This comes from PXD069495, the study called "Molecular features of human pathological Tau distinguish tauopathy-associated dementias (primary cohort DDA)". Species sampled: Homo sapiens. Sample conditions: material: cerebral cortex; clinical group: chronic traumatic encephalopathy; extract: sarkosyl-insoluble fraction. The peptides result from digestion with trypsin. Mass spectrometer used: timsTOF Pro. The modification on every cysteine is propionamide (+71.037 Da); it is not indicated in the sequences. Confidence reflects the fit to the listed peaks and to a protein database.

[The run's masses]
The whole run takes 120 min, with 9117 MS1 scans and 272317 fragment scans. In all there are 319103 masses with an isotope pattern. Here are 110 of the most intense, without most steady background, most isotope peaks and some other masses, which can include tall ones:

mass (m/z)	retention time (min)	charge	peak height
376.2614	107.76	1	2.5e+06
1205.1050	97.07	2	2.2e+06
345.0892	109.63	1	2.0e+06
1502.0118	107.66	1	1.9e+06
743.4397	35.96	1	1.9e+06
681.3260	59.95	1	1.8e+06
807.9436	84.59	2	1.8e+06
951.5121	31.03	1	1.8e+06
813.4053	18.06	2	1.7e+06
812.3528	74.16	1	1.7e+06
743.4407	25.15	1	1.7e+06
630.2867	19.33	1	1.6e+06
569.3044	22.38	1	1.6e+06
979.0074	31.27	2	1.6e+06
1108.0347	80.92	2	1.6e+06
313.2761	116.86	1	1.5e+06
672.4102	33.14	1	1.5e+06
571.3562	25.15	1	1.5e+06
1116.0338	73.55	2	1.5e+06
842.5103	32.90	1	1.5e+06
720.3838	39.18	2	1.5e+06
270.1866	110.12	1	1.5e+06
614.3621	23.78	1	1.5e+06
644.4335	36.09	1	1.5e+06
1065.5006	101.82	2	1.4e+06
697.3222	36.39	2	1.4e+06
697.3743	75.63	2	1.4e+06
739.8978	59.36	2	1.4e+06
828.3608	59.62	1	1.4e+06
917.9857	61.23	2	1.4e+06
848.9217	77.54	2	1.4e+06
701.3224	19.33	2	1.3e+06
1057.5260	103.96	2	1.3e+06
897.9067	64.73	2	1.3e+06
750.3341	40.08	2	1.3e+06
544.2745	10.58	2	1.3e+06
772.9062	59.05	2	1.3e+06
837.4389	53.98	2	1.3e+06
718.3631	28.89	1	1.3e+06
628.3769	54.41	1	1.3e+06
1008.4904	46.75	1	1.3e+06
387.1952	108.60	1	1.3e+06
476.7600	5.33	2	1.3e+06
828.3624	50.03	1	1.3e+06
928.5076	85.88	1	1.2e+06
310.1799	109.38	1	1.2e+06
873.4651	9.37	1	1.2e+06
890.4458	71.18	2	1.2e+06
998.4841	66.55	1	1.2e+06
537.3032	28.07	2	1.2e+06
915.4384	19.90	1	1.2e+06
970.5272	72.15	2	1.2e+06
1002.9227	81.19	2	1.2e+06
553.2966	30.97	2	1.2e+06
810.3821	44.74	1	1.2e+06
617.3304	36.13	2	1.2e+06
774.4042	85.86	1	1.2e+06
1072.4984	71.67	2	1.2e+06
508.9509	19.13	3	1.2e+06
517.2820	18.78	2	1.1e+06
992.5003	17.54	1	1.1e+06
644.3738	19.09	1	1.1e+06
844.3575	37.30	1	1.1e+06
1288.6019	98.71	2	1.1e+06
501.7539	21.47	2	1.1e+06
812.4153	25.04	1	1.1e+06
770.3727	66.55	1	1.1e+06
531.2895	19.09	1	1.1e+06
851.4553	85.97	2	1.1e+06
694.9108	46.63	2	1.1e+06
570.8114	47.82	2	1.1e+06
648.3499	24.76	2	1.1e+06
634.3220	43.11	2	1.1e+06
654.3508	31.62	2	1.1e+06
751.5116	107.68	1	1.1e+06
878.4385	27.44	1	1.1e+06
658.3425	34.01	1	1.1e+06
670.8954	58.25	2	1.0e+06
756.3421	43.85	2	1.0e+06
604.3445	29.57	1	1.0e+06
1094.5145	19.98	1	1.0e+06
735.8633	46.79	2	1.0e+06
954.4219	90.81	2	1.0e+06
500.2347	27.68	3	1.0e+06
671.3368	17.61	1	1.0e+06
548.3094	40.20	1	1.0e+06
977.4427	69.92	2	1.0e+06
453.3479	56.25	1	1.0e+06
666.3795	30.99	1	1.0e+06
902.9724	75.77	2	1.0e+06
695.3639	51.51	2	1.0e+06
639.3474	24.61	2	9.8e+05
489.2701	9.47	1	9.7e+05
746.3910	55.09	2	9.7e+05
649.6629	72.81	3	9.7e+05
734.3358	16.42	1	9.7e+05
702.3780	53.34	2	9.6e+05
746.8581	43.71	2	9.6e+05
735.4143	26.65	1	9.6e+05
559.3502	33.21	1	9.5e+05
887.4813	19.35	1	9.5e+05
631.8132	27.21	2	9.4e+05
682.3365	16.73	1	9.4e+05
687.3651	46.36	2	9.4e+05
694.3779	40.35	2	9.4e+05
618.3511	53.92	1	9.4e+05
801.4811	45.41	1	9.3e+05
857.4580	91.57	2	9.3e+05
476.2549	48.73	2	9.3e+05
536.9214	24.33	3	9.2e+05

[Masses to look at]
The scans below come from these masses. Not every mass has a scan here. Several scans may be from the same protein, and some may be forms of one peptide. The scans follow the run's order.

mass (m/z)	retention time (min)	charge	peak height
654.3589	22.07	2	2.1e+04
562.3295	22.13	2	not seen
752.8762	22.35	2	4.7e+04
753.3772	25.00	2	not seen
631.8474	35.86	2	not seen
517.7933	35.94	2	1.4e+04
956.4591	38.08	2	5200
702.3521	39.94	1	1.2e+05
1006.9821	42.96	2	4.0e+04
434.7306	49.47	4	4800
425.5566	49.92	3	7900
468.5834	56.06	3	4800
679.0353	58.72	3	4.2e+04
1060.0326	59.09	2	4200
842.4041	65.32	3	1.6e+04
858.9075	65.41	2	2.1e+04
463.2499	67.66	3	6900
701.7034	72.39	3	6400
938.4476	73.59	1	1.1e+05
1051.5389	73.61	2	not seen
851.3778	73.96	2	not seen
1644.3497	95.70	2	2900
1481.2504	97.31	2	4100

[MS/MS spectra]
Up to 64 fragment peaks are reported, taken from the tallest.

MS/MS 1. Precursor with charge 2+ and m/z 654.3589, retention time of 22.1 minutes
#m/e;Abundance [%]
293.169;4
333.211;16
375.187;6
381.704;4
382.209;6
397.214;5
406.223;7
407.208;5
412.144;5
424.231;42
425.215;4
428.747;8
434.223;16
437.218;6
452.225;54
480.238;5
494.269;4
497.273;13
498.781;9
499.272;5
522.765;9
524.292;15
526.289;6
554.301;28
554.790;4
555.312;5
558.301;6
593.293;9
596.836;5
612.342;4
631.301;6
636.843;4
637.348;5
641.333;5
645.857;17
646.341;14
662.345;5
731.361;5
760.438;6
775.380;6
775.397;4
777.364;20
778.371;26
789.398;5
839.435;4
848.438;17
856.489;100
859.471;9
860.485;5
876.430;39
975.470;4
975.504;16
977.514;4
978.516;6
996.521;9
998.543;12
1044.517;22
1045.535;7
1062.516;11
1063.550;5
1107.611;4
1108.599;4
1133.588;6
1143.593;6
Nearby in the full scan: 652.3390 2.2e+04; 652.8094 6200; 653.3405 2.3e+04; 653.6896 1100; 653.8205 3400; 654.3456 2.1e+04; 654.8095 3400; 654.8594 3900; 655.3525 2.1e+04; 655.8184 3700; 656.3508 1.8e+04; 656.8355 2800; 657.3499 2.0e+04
Assignments: [(333.211, "y3"), (856.489, "y8"), (428.747, "y8^2+"), (497.273, "y9^2+"), (1107.611, "y11"), (554.301, "y11^2+"), (452.225, "b5"), (777.364, "b8"), (876.430, "b9"), (975.504, "b10"), (1062.516, "b11"), (434.223, "b5-H2O"), (1044.517, "b11-H2O"), (522.765, "b11-H2O^2+"), (1143.593, "b12-H2O"), (424.231, "a5"), (848.438, "a9"), (425.215, "internal PNNV")]
ID: SLGGHPNNVVSVK, probability 0.99
From: Kinesin-like protein KIF21A (KIF21A, Q7Z4S6)

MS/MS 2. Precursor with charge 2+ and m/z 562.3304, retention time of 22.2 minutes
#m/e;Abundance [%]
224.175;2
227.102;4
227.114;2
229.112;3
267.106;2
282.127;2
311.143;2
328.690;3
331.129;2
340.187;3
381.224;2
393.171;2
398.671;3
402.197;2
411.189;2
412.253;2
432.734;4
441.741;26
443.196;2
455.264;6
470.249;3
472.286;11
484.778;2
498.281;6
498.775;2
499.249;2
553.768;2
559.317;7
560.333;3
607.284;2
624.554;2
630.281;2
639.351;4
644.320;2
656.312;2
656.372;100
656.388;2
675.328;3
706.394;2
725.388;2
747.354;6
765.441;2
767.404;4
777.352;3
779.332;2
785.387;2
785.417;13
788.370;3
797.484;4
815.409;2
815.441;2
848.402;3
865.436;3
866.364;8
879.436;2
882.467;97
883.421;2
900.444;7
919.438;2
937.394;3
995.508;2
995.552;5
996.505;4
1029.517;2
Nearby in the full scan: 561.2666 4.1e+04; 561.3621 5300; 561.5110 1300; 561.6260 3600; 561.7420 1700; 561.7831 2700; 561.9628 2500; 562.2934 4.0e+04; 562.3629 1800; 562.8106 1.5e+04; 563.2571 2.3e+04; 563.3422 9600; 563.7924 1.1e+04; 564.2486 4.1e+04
Assignments: [(472.286, "y4"), (559.317, "y5"), (656.372, "y6"), (328.690, "y6^2+"), (785.417, "y7"), (882.467, "y8"), (441.741, "y8^2+"), (995.552, "y9"), (498.281, "y9^2+"), (455.264, "y4-NH3"), (639.351, "y6-NH3"), (767.404, "y7-H2O"), (865.436, "y8-NH3"), (432.734, "y8-H2O^2+"), (224.175, "b2-H2O"), (227.102, "internal PE"), (340.187, "internal IPE"), (411.189, "internal PEPS")]
ID: KIPEPSPVTR, probability 0.99
From: Kinesin-like protein KIF21A (KIF21A, Q7Z4S6)

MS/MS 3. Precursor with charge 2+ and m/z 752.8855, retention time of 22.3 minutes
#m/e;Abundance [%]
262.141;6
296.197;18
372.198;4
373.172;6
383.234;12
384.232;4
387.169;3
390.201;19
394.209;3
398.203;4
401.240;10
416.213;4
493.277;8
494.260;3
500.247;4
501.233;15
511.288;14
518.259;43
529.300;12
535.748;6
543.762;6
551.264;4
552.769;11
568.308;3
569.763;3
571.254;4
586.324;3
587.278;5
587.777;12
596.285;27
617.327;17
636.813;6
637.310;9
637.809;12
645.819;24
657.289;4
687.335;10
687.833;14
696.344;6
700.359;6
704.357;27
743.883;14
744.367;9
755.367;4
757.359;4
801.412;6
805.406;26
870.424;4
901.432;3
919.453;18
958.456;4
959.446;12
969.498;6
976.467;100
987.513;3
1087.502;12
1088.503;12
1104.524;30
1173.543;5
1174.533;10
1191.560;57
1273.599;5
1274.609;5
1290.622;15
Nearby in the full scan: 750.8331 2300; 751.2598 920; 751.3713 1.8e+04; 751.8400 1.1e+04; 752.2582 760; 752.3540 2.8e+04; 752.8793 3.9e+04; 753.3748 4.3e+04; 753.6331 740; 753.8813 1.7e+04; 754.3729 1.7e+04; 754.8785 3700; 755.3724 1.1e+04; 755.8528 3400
Assignments: [(262.141, "y2"), (390.201, "y3"), (518.259, "y4"), (617.327, "y5"), (704.357, "y6"), (805.406, "y7"), (919.453, "y8"), (976.467, "y9"), (1104.524, "y10"), (552.769, "y10^2+"), (1191.560, "y11"), (596.285, "y11^2+"), (1290.622, "y12"), (645.819, "y12^2+"), (696.344, "y13^2+"), (401.240, "b4"), (529.300, "b5"), (586.324, "b6"), (700.359, "b7"), (801.412, "b8"), (987.513, "b10"), (373.172, "y3-NH3"), (500.247, "y4-H2O"), (501.233, "y4-NH3"), (687.335, "y6-NH3"), (901.432, "y8-H2O"), (958.456, "y9-H2O"), (959.446, "y9-NH3"), (1087.502, "y10-NH3"), (543.762, "y10-H2O^2+"), (1173.543, "y11-H2O"), (1174.533, "y11-NH3"), (587.278, "y11-H2O^2+"), (587.777, "y11-NH3^2+"), (1273.599, "y12-NH3"), (636.813, "y12-H2O^2+"), (637.310, "y12-NH3^2+"), (687.833, "y13-NH3^2+"), (296.197, "b3-H2O"), (383.234, "b4-H2O"), (511.288, "b5-H2O"), (568.308, "b6-H2O"), (870.424, "b9-H2O"), (969.498, "b10-H2O"), (743.883, "p-H2O^2+"), (744.367, "p-NH3^2+"), (416.213, "internal TVSQ"), (637.809, "y12-NH3^2+ 13C"), (1088.503, "y10-NH3 13C"), (1274.609, "y12-NH3 13C")]
ID: LTVSQGNTSVQQDK, probability 0.99
From: Kinesin-like protein KIF21A (KIF21A, Q7Z4S6)

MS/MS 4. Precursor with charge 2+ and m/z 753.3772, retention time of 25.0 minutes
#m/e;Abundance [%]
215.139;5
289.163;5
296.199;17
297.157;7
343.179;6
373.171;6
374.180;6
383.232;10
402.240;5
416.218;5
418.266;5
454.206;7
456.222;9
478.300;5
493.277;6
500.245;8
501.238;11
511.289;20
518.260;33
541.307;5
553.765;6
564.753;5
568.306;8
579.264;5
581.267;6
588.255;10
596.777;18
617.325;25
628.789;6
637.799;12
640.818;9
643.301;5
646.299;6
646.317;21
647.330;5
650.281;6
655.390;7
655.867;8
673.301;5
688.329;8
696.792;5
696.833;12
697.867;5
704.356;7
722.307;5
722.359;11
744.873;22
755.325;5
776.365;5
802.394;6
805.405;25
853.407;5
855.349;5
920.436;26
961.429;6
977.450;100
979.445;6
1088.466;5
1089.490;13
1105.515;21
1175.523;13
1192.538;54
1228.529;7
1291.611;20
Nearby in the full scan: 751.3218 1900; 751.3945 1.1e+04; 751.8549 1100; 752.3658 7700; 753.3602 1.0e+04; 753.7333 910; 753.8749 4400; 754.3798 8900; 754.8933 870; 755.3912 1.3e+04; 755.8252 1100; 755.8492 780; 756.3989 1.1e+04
Against scan 3, this peptide measures about 0.98 Da heavier. The peaks in common include that scan's y4, y5, y6 and y7. Moved by the same mass: that scan's b8 to 802.394, y8 to 920.436, y9 to 977.450, y10 to 1105.515, y11 to 1192.538.
Assignments: [(518.260, "y4"), (617.325, "y5"), (704.356, "y6"), (805.405, "y7"), (920.436, "y8"), (977.450, "y9"), (1105.515, "y10"), (1192.538, "y11"), (596.777, "y11^2+"), (1291.611, "y12"), (646.317, "y12^2+"), (696.833, "y13^2+"), (215.139, "b2"), (802.394, "b8"), (373.171, "y3-NH3"), (500.245, "y4-H2O"), (1175.523, "y11-NH3"), (588.255, "y11-NH3^2+"), (637.799, "y12-NH3^2+"), (688.329, "y13-NH3^2+"), (296.199, "b3-H2O"), (383.232, "b4-H2O"), (511.289, "b5-H2O"), (568.306, "b6-H2O")]
ID: LTVSQGN(deam)TSVQQDK, probability 0.99
From: Kinesin-like protein KIF21A (KIF21A, Q7Z4S6)

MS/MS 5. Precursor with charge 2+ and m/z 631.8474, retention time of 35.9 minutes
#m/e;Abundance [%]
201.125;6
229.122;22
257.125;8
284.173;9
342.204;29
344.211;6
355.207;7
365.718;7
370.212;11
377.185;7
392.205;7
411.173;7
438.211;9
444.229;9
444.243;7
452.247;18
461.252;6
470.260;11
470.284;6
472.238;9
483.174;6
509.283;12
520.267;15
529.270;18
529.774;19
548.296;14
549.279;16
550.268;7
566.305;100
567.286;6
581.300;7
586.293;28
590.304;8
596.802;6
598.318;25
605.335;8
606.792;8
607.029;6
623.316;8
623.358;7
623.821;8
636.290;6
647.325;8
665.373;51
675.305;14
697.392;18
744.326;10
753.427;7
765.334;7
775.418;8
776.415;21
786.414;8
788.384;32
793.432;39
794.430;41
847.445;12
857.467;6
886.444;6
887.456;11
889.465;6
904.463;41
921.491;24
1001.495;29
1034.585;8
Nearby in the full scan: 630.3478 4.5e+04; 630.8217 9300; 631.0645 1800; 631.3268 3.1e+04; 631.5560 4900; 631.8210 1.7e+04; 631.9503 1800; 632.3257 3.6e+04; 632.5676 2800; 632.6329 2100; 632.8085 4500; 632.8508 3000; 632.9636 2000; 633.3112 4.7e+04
Assignments: [(284.173, "y2"), (355.207, "y3"), (566.305, "y5"), (665.373, "y6"), (793.432, "y7"), (921.491, "y8"), (461.252, "y8^2+"), (1034.585, "y9"), (229.122, "b2"), (342.204, "b3"), (470.260, "b4"), (598.318, "b5"), (697.392, "b6"), (794.430, "b7"), (549.279, "y5-NH3"), (904.463, "y8-NH3"), (509.283, "y9-NH3^2+"), (452.247, "b4-H2O"), (581.300, "b5-NH3"), (776.415, "b7-H2O"), (201.125, "a2"), (257.125, "internal QQ"), (370.212, "internal LQQ")]
ID: DLLQQVPNAHK, probability 0.99
From: Kinesin-like protein KIF21A (KIF21A, Q7Z4S6)

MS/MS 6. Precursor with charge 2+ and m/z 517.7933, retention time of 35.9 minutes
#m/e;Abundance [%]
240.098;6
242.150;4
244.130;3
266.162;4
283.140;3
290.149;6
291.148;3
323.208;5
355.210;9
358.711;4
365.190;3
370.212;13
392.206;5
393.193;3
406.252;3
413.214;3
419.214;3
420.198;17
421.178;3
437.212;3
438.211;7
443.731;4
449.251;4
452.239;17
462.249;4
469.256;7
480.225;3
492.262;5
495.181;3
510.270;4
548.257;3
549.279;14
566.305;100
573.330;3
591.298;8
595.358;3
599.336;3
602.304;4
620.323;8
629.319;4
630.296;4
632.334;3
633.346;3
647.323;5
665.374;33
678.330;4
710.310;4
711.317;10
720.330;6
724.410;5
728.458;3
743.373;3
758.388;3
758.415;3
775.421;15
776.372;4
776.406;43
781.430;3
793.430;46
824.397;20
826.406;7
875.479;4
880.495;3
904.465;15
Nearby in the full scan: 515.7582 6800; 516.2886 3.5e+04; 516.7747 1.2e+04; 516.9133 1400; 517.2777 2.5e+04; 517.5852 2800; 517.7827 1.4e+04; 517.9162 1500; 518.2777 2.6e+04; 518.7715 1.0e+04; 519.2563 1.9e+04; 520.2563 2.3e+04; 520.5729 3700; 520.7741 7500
Against scan 5, this peptide measures about 228.11 Da lighter. The peaks in common include that scan's y3, y5, y6 and y7. Moved by the same mass: that scan's b4 to 242.150 (b2 here), b5 to 370.212 (b3 here).
Assignments: [(355.210, "y3"), (469.256, "y4"), (566.305, "y5"), (665.374, "y6"), (793.430, "y7"), (242.150, "b2"), (370.212, "b3"), (266.162, "y2-H2O"), (549.279, "y5-NH3"), (776.406, "y7-NH3"), (904.465, "y8-NH3"), (283.140, "internal PNA"), (420.198, "internal PNAH")]
ID: LQQVPNAHK, probability 0.99
From: Kinesin-like protein KIF21A (KIF21A, Q7Z4S6)

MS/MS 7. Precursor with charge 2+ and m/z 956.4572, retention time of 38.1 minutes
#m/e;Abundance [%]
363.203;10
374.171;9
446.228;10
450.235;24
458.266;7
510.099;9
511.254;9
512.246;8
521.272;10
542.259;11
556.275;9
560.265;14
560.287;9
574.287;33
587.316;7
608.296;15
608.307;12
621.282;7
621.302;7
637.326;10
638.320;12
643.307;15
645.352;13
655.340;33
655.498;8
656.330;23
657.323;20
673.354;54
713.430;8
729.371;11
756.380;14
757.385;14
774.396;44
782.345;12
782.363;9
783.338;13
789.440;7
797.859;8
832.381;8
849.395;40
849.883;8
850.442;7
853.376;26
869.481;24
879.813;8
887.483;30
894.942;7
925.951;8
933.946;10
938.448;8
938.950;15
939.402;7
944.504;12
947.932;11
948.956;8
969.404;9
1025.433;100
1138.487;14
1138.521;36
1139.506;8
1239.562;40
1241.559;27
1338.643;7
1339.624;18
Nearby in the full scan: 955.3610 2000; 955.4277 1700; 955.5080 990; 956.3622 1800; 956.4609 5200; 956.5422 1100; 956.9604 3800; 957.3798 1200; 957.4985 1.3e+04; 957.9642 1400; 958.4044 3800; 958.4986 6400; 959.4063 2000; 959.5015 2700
Assignments: [(363.203, "y3"), (450.235, "y4"), (521.272, "y5"), (608.296, "y6"), (782.345, "y7"), (853.376, "y8"), (1025.433, "y10"), (1138.521, "y11"), (1239.562, "y12"), (1338.643, "y13"), (849.395, "y17^2+"), (446.228, "b5"), (574.287, "b6"), (673.354, "b7"), (774.396, "b8"), (887.483, "b9"), (944.504, "b10"), (556.275, "b6-H2O"), (655.340, "b7-H2O"), (656.330, "b7-NH3"), (756.380, "b8-H2O"), (757.385, "b8-NH3"), (869.481, "b9-H2O"), (947.932, "p-NH3^2+")]
ID: LTSSGQVTLGDACSASTSR, probability 0.99
From: Kinesin-like protein KIF21A (KIF21A, Q7Z4S6)

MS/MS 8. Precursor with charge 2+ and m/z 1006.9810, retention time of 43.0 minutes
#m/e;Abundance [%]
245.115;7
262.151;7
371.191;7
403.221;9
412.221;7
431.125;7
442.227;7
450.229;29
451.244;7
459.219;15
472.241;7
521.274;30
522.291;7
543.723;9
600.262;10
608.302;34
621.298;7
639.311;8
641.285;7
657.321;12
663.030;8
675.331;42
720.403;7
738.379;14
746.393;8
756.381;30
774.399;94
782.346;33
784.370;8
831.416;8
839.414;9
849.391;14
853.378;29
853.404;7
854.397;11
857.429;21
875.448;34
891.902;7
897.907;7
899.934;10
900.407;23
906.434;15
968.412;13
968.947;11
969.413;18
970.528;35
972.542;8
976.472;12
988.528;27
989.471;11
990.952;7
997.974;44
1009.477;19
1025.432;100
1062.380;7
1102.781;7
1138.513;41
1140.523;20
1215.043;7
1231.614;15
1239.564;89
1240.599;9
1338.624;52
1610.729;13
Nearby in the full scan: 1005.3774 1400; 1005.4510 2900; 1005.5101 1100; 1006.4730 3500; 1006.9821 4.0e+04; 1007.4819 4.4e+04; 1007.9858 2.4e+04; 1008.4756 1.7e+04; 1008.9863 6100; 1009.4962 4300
Relative to scan 7, the neutral mass is about 101.05 Da heavier. Shared peaks include that scan's y6, y7, y8, y10, y11, y12, y13 and y17^2+. Moved by the same mass: scan 7's b6 to 675.331 (b7 here), b7 to 774.399 (b8 here), b8 to 875.448 (b9 here), b9 to 988.528 (b10 here).
Assignments: [(262.151, "y2"), (450.229, "y4"), (521.274, "y5"), (608.302, "y6"), (782.346, "y7"), (853.378, "y8"), (968.412, "y9"), (1025.432, "y10"), (1138.513, "y11"), (1239.564, "y12"), (1338.624, "y13"), (1610.729, "y16"), (849.391, "y17^2+"), (403.221, "b4"), (675.331, "b7"), (774.399, "b8"), (875.448, "b9"), (988.528, "b10"), (1231.614, "b13"), (472.241, "b5-H2O"), (657.321, "b7-H2O"), (756.381, "b8-H2O"), (857.429, "b9-H2O"), (970.528, "b10-H2O"), (997.974, "p-H2O^2+")]
ID: TLTSSGQVTLGDACSASTSR, probability 0.99
From: Kinesin-like protein KIF21A (KIF21A, Q7Z4S6)

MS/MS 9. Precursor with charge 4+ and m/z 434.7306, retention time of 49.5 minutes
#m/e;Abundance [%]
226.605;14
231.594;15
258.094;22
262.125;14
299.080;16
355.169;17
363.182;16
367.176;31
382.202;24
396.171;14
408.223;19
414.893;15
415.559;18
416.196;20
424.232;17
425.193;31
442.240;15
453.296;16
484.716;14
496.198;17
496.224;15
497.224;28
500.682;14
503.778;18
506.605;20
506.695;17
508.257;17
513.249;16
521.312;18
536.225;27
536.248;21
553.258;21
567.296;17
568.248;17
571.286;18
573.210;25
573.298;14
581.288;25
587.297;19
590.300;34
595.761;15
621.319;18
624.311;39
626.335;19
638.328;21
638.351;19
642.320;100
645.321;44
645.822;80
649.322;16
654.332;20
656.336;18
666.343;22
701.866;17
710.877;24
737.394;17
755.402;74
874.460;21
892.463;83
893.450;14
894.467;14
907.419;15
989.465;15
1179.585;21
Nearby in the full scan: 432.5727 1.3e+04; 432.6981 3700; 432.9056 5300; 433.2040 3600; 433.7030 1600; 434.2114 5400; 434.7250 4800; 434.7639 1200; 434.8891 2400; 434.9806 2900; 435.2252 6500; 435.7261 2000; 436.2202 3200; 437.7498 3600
Assignments: [(442.240, "y4"), (571.286, "y5"), (642.320, "y6"), (755.402, "y7"), (892.463, "y8"), (1179.585, "y10"), (590.300, "y10^2+"), (654.332, "y11^2+"), (710.877, "y12^2+"), (506.605, "y13^3+"), (424.232, "y4-H2O"), (624.311, "y6-H2O"), (737.394, "y7-H2O"), (874.460, "y8-H2O"), (581.288, "y10-H2O^2+"), (645.321, "y11-H2O^2+"), (645.822, "y11-NH3^2+"), (701.866, "y12-H2O^2+"), (416.196, "internal LQC"), (425.193, "internal CIH"), (513.249, "internal PLQC"), (553.258, "internal QCIH"), (626.335, "internal PLQCI")]
ID: AFPLQCIHIAEGHTK, probability 0.99
From: Kinesin-like protein KIF21A (KIF21A, Q7Z4S6)

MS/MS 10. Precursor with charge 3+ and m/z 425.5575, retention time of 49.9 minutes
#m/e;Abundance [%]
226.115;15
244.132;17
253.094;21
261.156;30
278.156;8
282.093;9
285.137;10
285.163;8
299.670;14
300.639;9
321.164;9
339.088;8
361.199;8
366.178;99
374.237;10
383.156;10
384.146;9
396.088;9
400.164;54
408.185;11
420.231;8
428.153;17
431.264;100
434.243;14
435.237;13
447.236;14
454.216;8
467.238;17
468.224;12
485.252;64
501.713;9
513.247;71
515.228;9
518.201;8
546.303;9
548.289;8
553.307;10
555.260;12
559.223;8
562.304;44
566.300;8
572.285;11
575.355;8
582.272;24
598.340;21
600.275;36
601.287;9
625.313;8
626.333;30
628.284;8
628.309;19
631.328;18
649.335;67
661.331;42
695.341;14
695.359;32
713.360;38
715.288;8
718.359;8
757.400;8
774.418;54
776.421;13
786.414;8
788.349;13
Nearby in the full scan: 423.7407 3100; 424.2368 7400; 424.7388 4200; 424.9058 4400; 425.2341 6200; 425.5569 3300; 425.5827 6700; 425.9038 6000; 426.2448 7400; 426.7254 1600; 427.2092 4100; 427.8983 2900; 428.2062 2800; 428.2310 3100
Assignments: [(261.156, "y2"), (374.237, "y3"), (431.264, "y4"), (562.304, "y5"), (649.335, "y6"), (366.178, "b3"), (513.247, "b4"), (626.333, "b5"), (713.360, "b6"), (244.132, "y2-NH3"), (631.328, "y6-H2O"), (572.285, "y10-H2O^2+"), (695.359, "b6-H2O"), (485.252, "a4"), (598.340, "a5"), (253.094, "internal DH"), (285.137, "internal HF"), (400.164, "internal DHF")]
ID: LDHFLSMGINK, probability 0.99
From: Kinesin-like protein KIF21A (KIF21A, Q7Z4S6)

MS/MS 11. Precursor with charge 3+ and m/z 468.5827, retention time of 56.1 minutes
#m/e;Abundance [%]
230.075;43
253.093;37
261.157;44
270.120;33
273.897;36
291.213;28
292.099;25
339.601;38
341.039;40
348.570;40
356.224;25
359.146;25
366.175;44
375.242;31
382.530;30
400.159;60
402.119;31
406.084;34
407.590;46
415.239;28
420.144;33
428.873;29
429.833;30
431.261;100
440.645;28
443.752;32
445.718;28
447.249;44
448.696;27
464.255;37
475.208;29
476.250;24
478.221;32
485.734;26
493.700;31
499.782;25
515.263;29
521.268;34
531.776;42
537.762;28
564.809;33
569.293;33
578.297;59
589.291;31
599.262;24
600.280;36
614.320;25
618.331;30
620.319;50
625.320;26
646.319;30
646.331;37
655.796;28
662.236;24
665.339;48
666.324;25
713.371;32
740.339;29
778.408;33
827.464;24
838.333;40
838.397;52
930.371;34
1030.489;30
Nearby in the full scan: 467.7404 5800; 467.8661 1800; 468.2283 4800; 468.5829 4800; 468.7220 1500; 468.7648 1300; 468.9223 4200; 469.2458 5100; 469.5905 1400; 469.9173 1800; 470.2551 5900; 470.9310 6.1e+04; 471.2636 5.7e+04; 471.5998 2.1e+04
Against scan 10, this peptide measures about 129.08 Da heavier. Shared peaks include scan 10's y2 and y4. Shifted by that mass: scan 10's y6 to 778.408 (y7 here).
Assignments: [(261.157, "y2"), (431.261, "y4"), (578.297, "y5"), (665.339, "y6"), (778.408, "y7"), (531.776, "y9^2+"), (589.291, "y10^2+"), (1030.489, "b9"), (620.319, "b11-H2O^2+"), (447.249, "p-CH4SO^3+")]
ID: LLDHFLSM(ox)GINK, probability 0.99
From: Kinesin-like protein KIF21A (KIF21A, Q7Z4S6)

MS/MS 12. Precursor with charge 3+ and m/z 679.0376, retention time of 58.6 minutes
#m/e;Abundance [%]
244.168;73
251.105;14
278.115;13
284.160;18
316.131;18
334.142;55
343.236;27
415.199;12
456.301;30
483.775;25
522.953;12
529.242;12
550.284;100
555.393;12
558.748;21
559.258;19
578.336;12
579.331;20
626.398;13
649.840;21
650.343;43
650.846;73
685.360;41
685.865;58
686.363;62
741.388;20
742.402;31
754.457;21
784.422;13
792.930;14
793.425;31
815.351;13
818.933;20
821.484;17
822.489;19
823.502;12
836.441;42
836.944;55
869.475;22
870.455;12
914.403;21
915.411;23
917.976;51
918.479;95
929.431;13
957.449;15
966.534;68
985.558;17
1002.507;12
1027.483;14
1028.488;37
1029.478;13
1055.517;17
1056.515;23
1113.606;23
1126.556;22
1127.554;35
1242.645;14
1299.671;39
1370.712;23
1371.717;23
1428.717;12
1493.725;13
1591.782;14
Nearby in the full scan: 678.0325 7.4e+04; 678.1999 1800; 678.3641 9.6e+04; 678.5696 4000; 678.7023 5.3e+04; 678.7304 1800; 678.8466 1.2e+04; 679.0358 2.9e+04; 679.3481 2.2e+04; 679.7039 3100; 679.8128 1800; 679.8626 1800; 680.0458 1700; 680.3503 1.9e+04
Assignments: [(793.425, "y7"), (415.199, "b3"), (1113.606, "b9"), (685.360, "b11^2+"), (685.865, "b11^2+ 13C"), (686.363, "b11^2+ 13C2")]
ID: WDLTQKDLLQQVPNAHK isolated at M+1, probability 0.35 / STLPDADREREAILAIHK, probability 0.20
The fragments do not clearly separate these candidates.
From: Kinesin-like protein KIF21A (KIF21A, Q7Z4S6), if the peptide is right

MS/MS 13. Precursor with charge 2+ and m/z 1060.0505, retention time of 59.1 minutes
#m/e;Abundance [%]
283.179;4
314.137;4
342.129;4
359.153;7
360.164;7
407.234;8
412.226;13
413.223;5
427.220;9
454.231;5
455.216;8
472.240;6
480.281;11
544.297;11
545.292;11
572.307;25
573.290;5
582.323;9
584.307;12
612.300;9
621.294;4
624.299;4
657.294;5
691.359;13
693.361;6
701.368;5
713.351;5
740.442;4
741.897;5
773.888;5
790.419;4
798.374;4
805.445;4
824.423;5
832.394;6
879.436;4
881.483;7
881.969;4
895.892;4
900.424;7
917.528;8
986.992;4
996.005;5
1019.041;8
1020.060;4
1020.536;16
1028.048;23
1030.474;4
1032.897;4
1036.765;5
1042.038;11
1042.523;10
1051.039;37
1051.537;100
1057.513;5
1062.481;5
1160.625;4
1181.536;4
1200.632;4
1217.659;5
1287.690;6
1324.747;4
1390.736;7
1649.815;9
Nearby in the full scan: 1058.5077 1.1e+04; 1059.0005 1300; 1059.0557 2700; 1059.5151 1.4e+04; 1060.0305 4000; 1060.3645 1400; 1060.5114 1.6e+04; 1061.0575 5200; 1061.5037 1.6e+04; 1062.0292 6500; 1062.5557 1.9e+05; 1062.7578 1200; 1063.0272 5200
Assignments: [(407.234, "y3"), (544.297, "y4"), (691.359, "y5"), (917.528, "y7"), (1287.690, "y10"), (824.423, "y14^2+"), (996.005, "y17^2+"), (359.153, "b3"), (472.240, "b4"), (573.290, "b5"), (832.394, "b8"), (986.992, "b17^2+"), (740.442, "y6-CH4SO"), (342.129, "b3-NH3"), (454.231, "b4-H2O"), (455.216, "b4-NH3"), (713.351, "b7-H2O"), (545.292, "a5"), (1028.048, "p-CH4SO^2+"), (1051.039, "p-H2O^2+"), (1051.537, "p-NH3^2+")]
ID: QTEITSATQNQLLFHM(ox)LK, probability 0.99
From: Kinesin-like protein KIF21A (KIF21A, Q7Z4S6)

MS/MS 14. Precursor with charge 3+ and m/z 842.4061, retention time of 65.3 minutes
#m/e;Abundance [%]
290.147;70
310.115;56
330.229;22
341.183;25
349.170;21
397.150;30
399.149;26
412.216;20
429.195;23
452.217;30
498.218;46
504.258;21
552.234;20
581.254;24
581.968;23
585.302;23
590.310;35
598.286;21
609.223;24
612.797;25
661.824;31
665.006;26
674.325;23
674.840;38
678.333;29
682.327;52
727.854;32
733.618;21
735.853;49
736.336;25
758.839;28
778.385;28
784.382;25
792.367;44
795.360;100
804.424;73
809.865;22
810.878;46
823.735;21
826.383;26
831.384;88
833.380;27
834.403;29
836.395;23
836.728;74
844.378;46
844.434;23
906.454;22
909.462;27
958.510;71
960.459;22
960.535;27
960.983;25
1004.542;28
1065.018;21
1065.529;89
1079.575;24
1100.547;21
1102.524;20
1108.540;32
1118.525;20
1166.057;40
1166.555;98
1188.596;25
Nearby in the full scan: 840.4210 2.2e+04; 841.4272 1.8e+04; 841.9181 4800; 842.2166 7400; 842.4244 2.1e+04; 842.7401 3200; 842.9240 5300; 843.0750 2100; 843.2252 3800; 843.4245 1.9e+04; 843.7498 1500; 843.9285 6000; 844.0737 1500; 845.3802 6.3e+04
Assignments: [(290.147, "y2"), (795.360, "y7"), (674.325, "y12^2+"), (810.878, "y14^2+"), (1065.018, "y19^2+"), (1108.540, "y20^2+"), (1166.057, "y21^2+"), (310.115, "b3"), (397.150, "b4"), (792.367, "b8"), (1118.525, "b21^2+"), (836.395, "p-H2O^3+"), (836.728, "p-NH3^3+"), (1166.555, "y21^2+ 13C")]
ID: GHDSPINAICVNSTHIFTAADDR, probability 0.90
From: Kinesin-like protein KIF21A (KIF21A, Q7Z4S6)

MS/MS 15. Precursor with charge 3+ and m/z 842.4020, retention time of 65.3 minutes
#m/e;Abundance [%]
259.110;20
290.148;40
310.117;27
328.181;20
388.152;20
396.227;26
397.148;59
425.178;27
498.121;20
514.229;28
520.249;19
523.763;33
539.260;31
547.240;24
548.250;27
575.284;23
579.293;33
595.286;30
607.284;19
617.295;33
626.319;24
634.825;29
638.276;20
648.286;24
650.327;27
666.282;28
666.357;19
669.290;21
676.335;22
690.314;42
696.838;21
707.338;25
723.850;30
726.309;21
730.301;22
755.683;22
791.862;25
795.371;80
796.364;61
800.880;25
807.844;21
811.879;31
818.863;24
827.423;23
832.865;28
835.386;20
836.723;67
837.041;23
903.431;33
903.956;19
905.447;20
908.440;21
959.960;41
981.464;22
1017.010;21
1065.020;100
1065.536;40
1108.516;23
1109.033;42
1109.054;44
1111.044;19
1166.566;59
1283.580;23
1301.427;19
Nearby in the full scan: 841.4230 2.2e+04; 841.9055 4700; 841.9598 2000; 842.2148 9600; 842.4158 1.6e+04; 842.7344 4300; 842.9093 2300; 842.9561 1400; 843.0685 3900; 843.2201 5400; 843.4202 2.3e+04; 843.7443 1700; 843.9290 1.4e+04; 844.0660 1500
The same precursor as scan 14 and at about the same time. Recurring here: scan 14's b3, b4, y2, y7 and y19^2+.
Assignments: [(290.148, "y2"), (547.240, "y5"), (648.286, "y6"), (795.371, "y7"), (908.440, "y8"), (617.295, "y11^2+"), (723.850, "y13^2+"), (959.960, "y17^2+"), (1065.020, "y19^2+"), (310.117, "b3"), (397.148, "b4"), (607.284, "b6"), (905.447, "b9"), (690.314, "b13^2+"), (388.152, "y3-NH3"), (981.464, "b18-NH3^2+"), (836.723, "p-NH3^3+")]
ID: GHDSPINAICVNSTHIFTAADDR, probability 0.99
From: Kinesin-like protein KIF21A (KIF21A, Q7Z4S6)

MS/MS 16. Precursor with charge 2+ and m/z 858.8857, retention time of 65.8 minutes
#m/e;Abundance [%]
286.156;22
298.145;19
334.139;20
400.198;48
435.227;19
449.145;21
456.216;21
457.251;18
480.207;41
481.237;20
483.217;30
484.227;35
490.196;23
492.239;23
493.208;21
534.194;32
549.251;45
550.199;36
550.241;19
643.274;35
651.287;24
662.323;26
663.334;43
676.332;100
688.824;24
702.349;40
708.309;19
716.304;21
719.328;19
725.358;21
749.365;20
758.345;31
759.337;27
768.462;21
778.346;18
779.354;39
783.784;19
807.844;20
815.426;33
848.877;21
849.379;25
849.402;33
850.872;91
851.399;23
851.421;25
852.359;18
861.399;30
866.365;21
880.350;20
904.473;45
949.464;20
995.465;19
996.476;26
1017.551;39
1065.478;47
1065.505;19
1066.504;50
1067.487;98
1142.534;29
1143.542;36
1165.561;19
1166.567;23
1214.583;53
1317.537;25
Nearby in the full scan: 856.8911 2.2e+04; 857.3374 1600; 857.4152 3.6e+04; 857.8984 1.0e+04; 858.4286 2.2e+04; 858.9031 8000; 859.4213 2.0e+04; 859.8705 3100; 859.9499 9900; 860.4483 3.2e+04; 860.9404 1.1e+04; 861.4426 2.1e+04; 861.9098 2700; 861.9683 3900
Assignments: [(480.207, "y4"), (676.332, "y6"), (1317.537, "y11"), (716.304, "y12^2+"), (286.156, "b2"), (400.198, "b3")]
ID: VWNMDTFM(ox)PVGEM(ox)K, probability 0.55 / VWNM(ox)DTFMPVGEM(ox)K, probability 0.35
Positional isomers that this scan does not fully resolve.
From: Kinesin-like protein KIF21A (KIF21A, Q7Z4S6)

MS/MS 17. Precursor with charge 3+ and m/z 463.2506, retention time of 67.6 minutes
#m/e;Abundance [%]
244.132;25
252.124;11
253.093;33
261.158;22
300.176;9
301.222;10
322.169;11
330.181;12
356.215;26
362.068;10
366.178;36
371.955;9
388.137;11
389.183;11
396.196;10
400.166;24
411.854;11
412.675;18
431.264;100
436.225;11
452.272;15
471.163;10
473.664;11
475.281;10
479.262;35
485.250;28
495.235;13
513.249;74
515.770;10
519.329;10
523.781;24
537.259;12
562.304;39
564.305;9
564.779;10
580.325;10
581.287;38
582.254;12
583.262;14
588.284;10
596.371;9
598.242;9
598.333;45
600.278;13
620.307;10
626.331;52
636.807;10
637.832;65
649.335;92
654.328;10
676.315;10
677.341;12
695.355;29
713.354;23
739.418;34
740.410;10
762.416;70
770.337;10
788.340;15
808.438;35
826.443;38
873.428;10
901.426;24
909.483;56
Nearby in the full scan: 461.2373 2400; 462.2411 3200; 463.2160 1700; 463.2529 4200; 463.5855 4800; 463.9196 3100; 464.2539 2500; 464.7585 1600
Relative to scan 11, this peptide measures about 16.00 Da lighter. The peaks in common include scan 11's y2 and y4. Moved by the same mass, divided by the ion's charge: that scan's y5 to 562.304, y6 to 649.335, y7 to 762.416, y9^2+ to 523.781, y10^2+ to 581.287.
Assignments: [(261.158, "y2"), (431.264, "y4"), (562.304, "y5"), (649.335, "y6"), (762.416, "y7"), (909.483, "y8"), (523.781, "y9^2+"), (581.287, "y10^2+"), (637.832, "y11^2+"), (479.262, "b4"), (626.331, "b5"), (739.418, "b6"), (826.443, "b7"), (564.305, "b10^2+"), (244.132, "y2-NH3"), (808.438, "b7-H2O"), (598.333, "a5"), (253.093, "internal DH"), (366.178, "internal LDH"), (389.183, "internal LSMG"), (400.166, "internal DHF"), (485.250, "internal HFLS"), (513.249, "internal LDHF")]
ID: LLDHFLSMGINK, probability 0.99
From: Kinesin-like protein KIF21A (KIF21A, Q7Z4S6)

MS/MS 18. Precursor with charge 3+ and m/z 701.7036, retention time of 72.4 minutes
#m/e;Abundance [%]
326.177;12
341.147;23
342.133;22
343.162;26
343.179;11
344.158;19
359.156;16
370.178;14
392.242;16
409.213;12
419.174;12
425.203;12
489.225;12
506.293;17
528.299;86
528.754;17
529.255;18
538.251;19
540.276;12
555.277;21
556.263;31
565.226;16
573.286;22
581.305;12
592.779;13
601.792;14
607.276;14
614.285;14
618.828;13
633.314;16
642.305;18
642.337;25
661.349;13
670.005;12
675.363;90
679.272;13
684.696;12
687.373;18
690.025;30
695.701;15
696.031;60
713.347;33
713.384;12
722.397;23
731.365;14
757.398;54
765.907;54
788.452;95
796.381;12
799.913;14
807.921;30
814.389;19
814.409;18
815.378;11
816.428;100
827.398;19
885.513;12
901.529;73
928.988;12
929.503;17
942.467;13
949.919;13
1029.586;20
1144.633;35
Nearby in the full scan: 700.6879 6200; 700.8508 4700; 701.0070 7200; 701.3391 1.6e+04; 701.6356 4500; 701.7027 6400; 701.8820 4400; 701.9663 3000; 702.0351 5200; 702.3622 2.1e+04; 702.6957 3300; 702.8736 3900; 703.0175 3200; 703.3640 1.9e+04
Compared with scan 13, the neutral mass is about 16.00 Da lighter. The peaks in common include scan 13's b3 and b5. Shifted by that mass, divided by the ion's charge: scan 13's y4 to 528.299, y5 to 675.363, y7 to 901.529, y14^2+ to 816.428.
Assignments: [(528.299, "y4"), (675.363, "y5"), (788.452, "y6"), (901.529, "y7"), (1029.586, "y8"), (722.397, "y12^2+"), (765.907, "y13^2+"), (816.428, "y14^2+"), (359.156, "b3"), (573.286, "b5"), (731.365, "b7"), (713.384, "y12-H2O^2+"), (757.398, "y13-NH3^2+"), (807.921, "y14-NH3^2+"), (928.988, "y16-NH3^2+"), (341.147, "b3-H2O"), (342.133, "b3-NH3"), (555.277, "b5-H2O"), (556.263, "b5-NH3"), (642.305, "b6-H2O"), (713.347, "b7-H2O"), (814.389, "b8-H2O"), (815.378, "b8-NH3"), (942.467, "b9-H2O"), (695.701, "p-H2O^3+"), (696.031, "p-NH3^3+"), (344.158, "internal TQN"), (529.255, "internal LFHM")]
ID: QTEITSATQNQLLFHMLK, probability 0.99
From: Kinesin-like protein KIF21A (KIF21A, Q7Z4S6)

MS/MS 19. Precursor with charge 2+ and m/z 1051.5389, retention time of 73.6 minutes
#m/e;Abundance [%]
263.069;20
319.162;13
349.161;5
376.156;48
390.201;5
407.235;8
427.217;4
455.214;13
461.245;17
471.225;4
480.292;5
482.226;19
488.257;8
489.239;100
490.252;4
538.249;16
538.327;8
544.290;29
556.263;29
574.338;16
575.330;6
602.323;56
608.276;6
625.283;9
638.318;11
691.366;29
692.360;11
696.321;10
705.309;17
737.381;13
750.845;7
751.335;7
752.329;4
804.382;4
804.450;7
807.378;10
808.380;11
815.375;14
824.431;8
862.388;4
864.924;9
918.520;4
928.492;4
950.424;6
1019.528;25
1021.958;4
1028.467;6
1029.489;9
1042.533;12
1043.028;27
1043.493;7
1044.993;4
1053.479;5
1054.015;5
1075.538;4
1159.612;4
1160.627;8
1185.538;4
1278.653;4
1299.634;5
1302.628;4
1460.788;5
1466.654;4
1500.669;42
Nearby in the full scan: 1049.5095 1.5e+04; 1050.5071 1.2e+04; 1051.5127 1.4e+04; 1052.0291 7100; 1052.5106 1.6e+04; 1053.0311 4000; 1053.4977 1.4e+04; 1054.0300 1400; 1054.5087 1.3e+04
Against scan 13, the neutral mass is about 17.02 Da lighter. Recurring here: that scan's y3, y4, y5 and y14^2+. Shifted by that mass: that scan's b4 to 455.214, b5 to 556.263, b8 to 815.375.
Assignments: [(407.235, "y3"), (544.290, "y4"), (691.366, "y5"), (804.450, "y6"), (1159.612, "y9"), (824.431, "y14^2+"), (455.214, "b4"), (556.263, "b5"), (815.375, "b8"), (1185.538, "b11"), (390.201, "y3-NH3"), (480.292, "y4-CH4SO"), (538.249, "b5-H2O"), (625.283, "b6-H2O"), (696.321, "b7-H2O"), (427.217, "a4"), (1019.528, "p-CH4SO^2+"), (1042.533, "p-H2O^2+"), (1043.028, "p-NH3^2+")]
ID: (pyro)-QTEITSATQNQLLFHM(ox)LK, probability 0.99
From: Kinesin-like protein KIF21A (KIF21A, Q7Z4S6)

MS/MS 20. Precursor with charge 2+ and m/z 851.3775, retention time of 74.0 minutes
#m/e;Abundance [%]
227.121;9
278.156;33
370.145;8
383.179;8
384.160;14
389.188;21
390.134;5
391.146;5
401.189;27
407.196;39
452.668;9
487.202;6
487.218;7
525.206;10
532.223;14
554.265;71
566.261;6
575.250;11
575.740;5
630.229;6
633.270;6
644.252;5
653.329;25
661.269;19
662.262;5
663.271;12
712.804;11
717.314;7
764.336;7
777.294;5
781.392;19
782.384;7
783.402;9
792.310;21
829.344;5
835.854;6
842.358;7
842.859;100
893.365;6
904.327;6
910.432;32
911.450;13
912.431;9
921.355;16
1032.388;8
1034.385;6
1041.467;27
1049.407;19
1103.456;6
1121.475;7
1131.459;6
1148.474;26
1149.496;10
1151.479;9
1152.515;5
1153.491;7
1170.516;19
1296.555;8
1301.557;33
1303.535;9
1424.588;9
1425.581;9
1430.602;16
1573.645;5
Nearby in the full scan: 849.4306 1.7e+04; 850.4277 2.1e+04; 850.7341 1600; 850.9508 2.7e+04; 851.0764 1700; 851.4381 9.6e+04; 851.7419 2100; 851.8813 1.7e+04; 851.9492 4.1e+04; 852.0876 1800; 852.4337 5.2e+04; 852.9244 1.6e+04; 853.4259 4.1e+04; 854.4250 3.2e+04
Assignments: nothing assigned
ID: no peptide assigned

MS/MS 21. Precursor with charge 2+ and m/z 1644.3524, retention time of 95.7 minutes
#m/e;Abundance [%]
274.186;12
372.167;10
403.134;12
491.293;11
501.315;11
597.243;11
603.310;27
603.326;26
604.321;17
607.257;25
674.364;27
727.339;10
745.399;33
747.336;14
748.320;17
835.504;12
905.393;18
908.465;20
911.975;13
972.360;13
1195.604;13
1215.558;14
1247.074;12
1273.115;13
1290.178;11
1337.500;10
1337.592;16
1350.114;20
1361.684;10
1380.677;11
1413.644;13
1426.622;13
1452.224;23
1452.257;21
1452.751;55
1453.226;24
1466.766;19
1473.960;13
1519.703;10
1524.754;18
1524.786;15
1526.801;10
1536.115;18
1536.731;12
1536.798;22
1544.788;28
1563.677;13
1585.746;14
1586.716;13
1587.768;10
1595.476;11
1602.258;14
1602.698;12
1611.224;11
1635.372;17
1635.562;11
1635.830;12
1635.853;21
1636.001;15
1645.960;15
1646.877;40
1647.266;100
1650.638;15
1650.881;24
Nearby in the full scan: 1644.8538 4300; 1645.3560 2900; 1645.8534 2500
Assignments: [(274.186, "y2"), (603.326, "y6"), (674.364, "y7"), (745.399, "y8"), (908.465, "y9"), (1524.786, "y15"), (911.975, "y18^2+"), (1452.224, "y28^2+"), (1536.798, "b15"), (1635.372, "p-H2O^2+"), (1635.830, "p-NH3^2+")]
ID: TVAIPSGENQINQIALNPTGTFLYAASGNAVR, probability 0.90
From: Kinesin-like protein KIF21A (KIF21A, Q7Z4S6)

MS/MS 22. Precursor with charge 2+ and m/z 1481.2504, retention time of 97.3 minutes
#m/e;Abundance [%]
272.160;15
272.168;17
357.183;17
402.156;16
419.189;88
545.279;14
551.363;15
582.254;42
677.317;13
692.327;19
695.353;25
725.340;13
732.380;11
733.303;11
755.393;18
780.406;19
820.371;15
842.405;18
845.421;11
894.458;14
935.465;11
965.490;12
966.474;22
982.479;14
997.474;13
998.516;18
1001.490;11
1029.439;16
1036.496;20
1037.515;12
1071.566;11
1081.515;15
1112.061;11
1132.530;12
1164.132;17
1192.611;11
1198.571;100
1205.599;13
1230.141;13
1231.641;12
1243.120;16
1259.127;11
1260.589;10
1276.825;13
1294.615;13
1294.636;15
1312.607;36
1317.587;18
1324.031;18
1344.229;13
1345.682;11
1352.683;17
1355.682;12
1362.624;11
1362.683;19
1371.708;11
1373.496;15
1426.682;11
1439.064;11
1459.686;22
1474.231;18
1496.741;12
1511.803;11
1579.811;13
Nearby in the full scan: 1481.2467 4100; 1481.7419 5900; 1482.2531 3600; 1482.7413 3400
Against scan 21, this peptide measures about 326.20 Da lighter. Shifted by that mass: scan 21's y8 to 419.189 (y5 here), y9 to 582.254 (y6 here), y15 to 1198.571 (y12 here).
Assignments: [(419.189, "y5"), (582.254, "y6"), (842.405, "y8"), (1198.571, "y12"), (1312.607, "y13"), (1496.741, "y15"), (272.160, "b3"), (755.393, "b8"), (1352.683, "b13"), (1294.615, "y13-H2O")]
ID: TVAIPSGENQINQIALNPTGTFLYAASGN, probability 0.90
From: Kinesin-like protein KIF21A (KIF21A, Q7Z4S6)

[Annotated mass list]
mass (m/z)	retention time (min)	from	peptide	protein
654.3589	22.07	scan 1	SLGGHPNNVVSVK	KIF21A
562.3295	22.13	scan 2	KIPEPSPVTR	KIF21A
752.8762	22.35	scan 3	LTVSQGNTSVQQDK	KIF21A
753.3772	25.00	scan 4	LTVSQGN(deam)TSVQQDK	KIF21A
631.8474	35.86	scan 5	DLLQQVPNAHK	KIF21A
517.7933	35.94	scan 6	LQQVPNAHK	KIF21A
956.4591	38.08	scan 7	LTSSGQVTLGDACSASTSR	KIF21A
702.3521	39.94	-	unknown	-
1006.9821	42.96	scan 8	TLTSSGQVTLGDACSASTSR	KIF21A
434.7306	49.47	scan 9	AFPLQCIHIAEGHTK	KIF21A
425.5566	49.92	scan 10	LDHFLSMGINK	KIF21A
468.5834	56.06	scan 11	LLDHFLSM(ox)GINK	KIF21A
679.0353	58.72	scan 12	WDLTQKDLLQQVPNAHK isolated at M+1 (only a guess)	KIF21A, if the peptide is right
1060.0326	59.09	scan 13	QTEITSATQNQLLFHM(ox)LK	KIF21A
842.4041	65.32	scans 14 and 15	GHDSPINAICVNSTHIFTAADDR	KIF21A
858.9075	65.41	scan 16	VWNMDTFM(ox)PVGEM(ox)K (site uncertain)	KIF21A
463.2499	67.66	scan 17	LLDHFLSMGINK	KIF21A
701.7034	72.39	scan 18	QTEITSATQNQLLFHMLK	KIF21A
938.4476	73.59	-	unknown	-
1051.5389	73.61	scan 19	(pyro)-QTEITSATQNQLLFHM(ox)LK	KIF21A
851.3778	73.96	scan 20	unknown	-
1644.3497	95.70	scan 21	TVAIPSGENQINQIALNPTGTFLYAASGNAVR	KIF21A
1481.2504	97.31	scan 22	TVAIPSGENQINQIALNPTGTFLYAASGN	KIF21A

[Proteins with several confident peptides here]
- Scans 1, 2, 3, 4, 5, 6, 7, 8, 9, 10, 11, 13, 14, 15, 16, 17, 18, 19, 21 and 22: 15 peptides of Kinesin-like protein KIF21A (KIF21A, Q7Z4S6). These scans cover residues 1040-1051, 1071-1088, 1234-1243, 1290-1303, 1334-1348, 1382-1394, 1424-1475, 1574-1584 and 1610-1646 of its 1674 residues. Scan 12 may belong here too.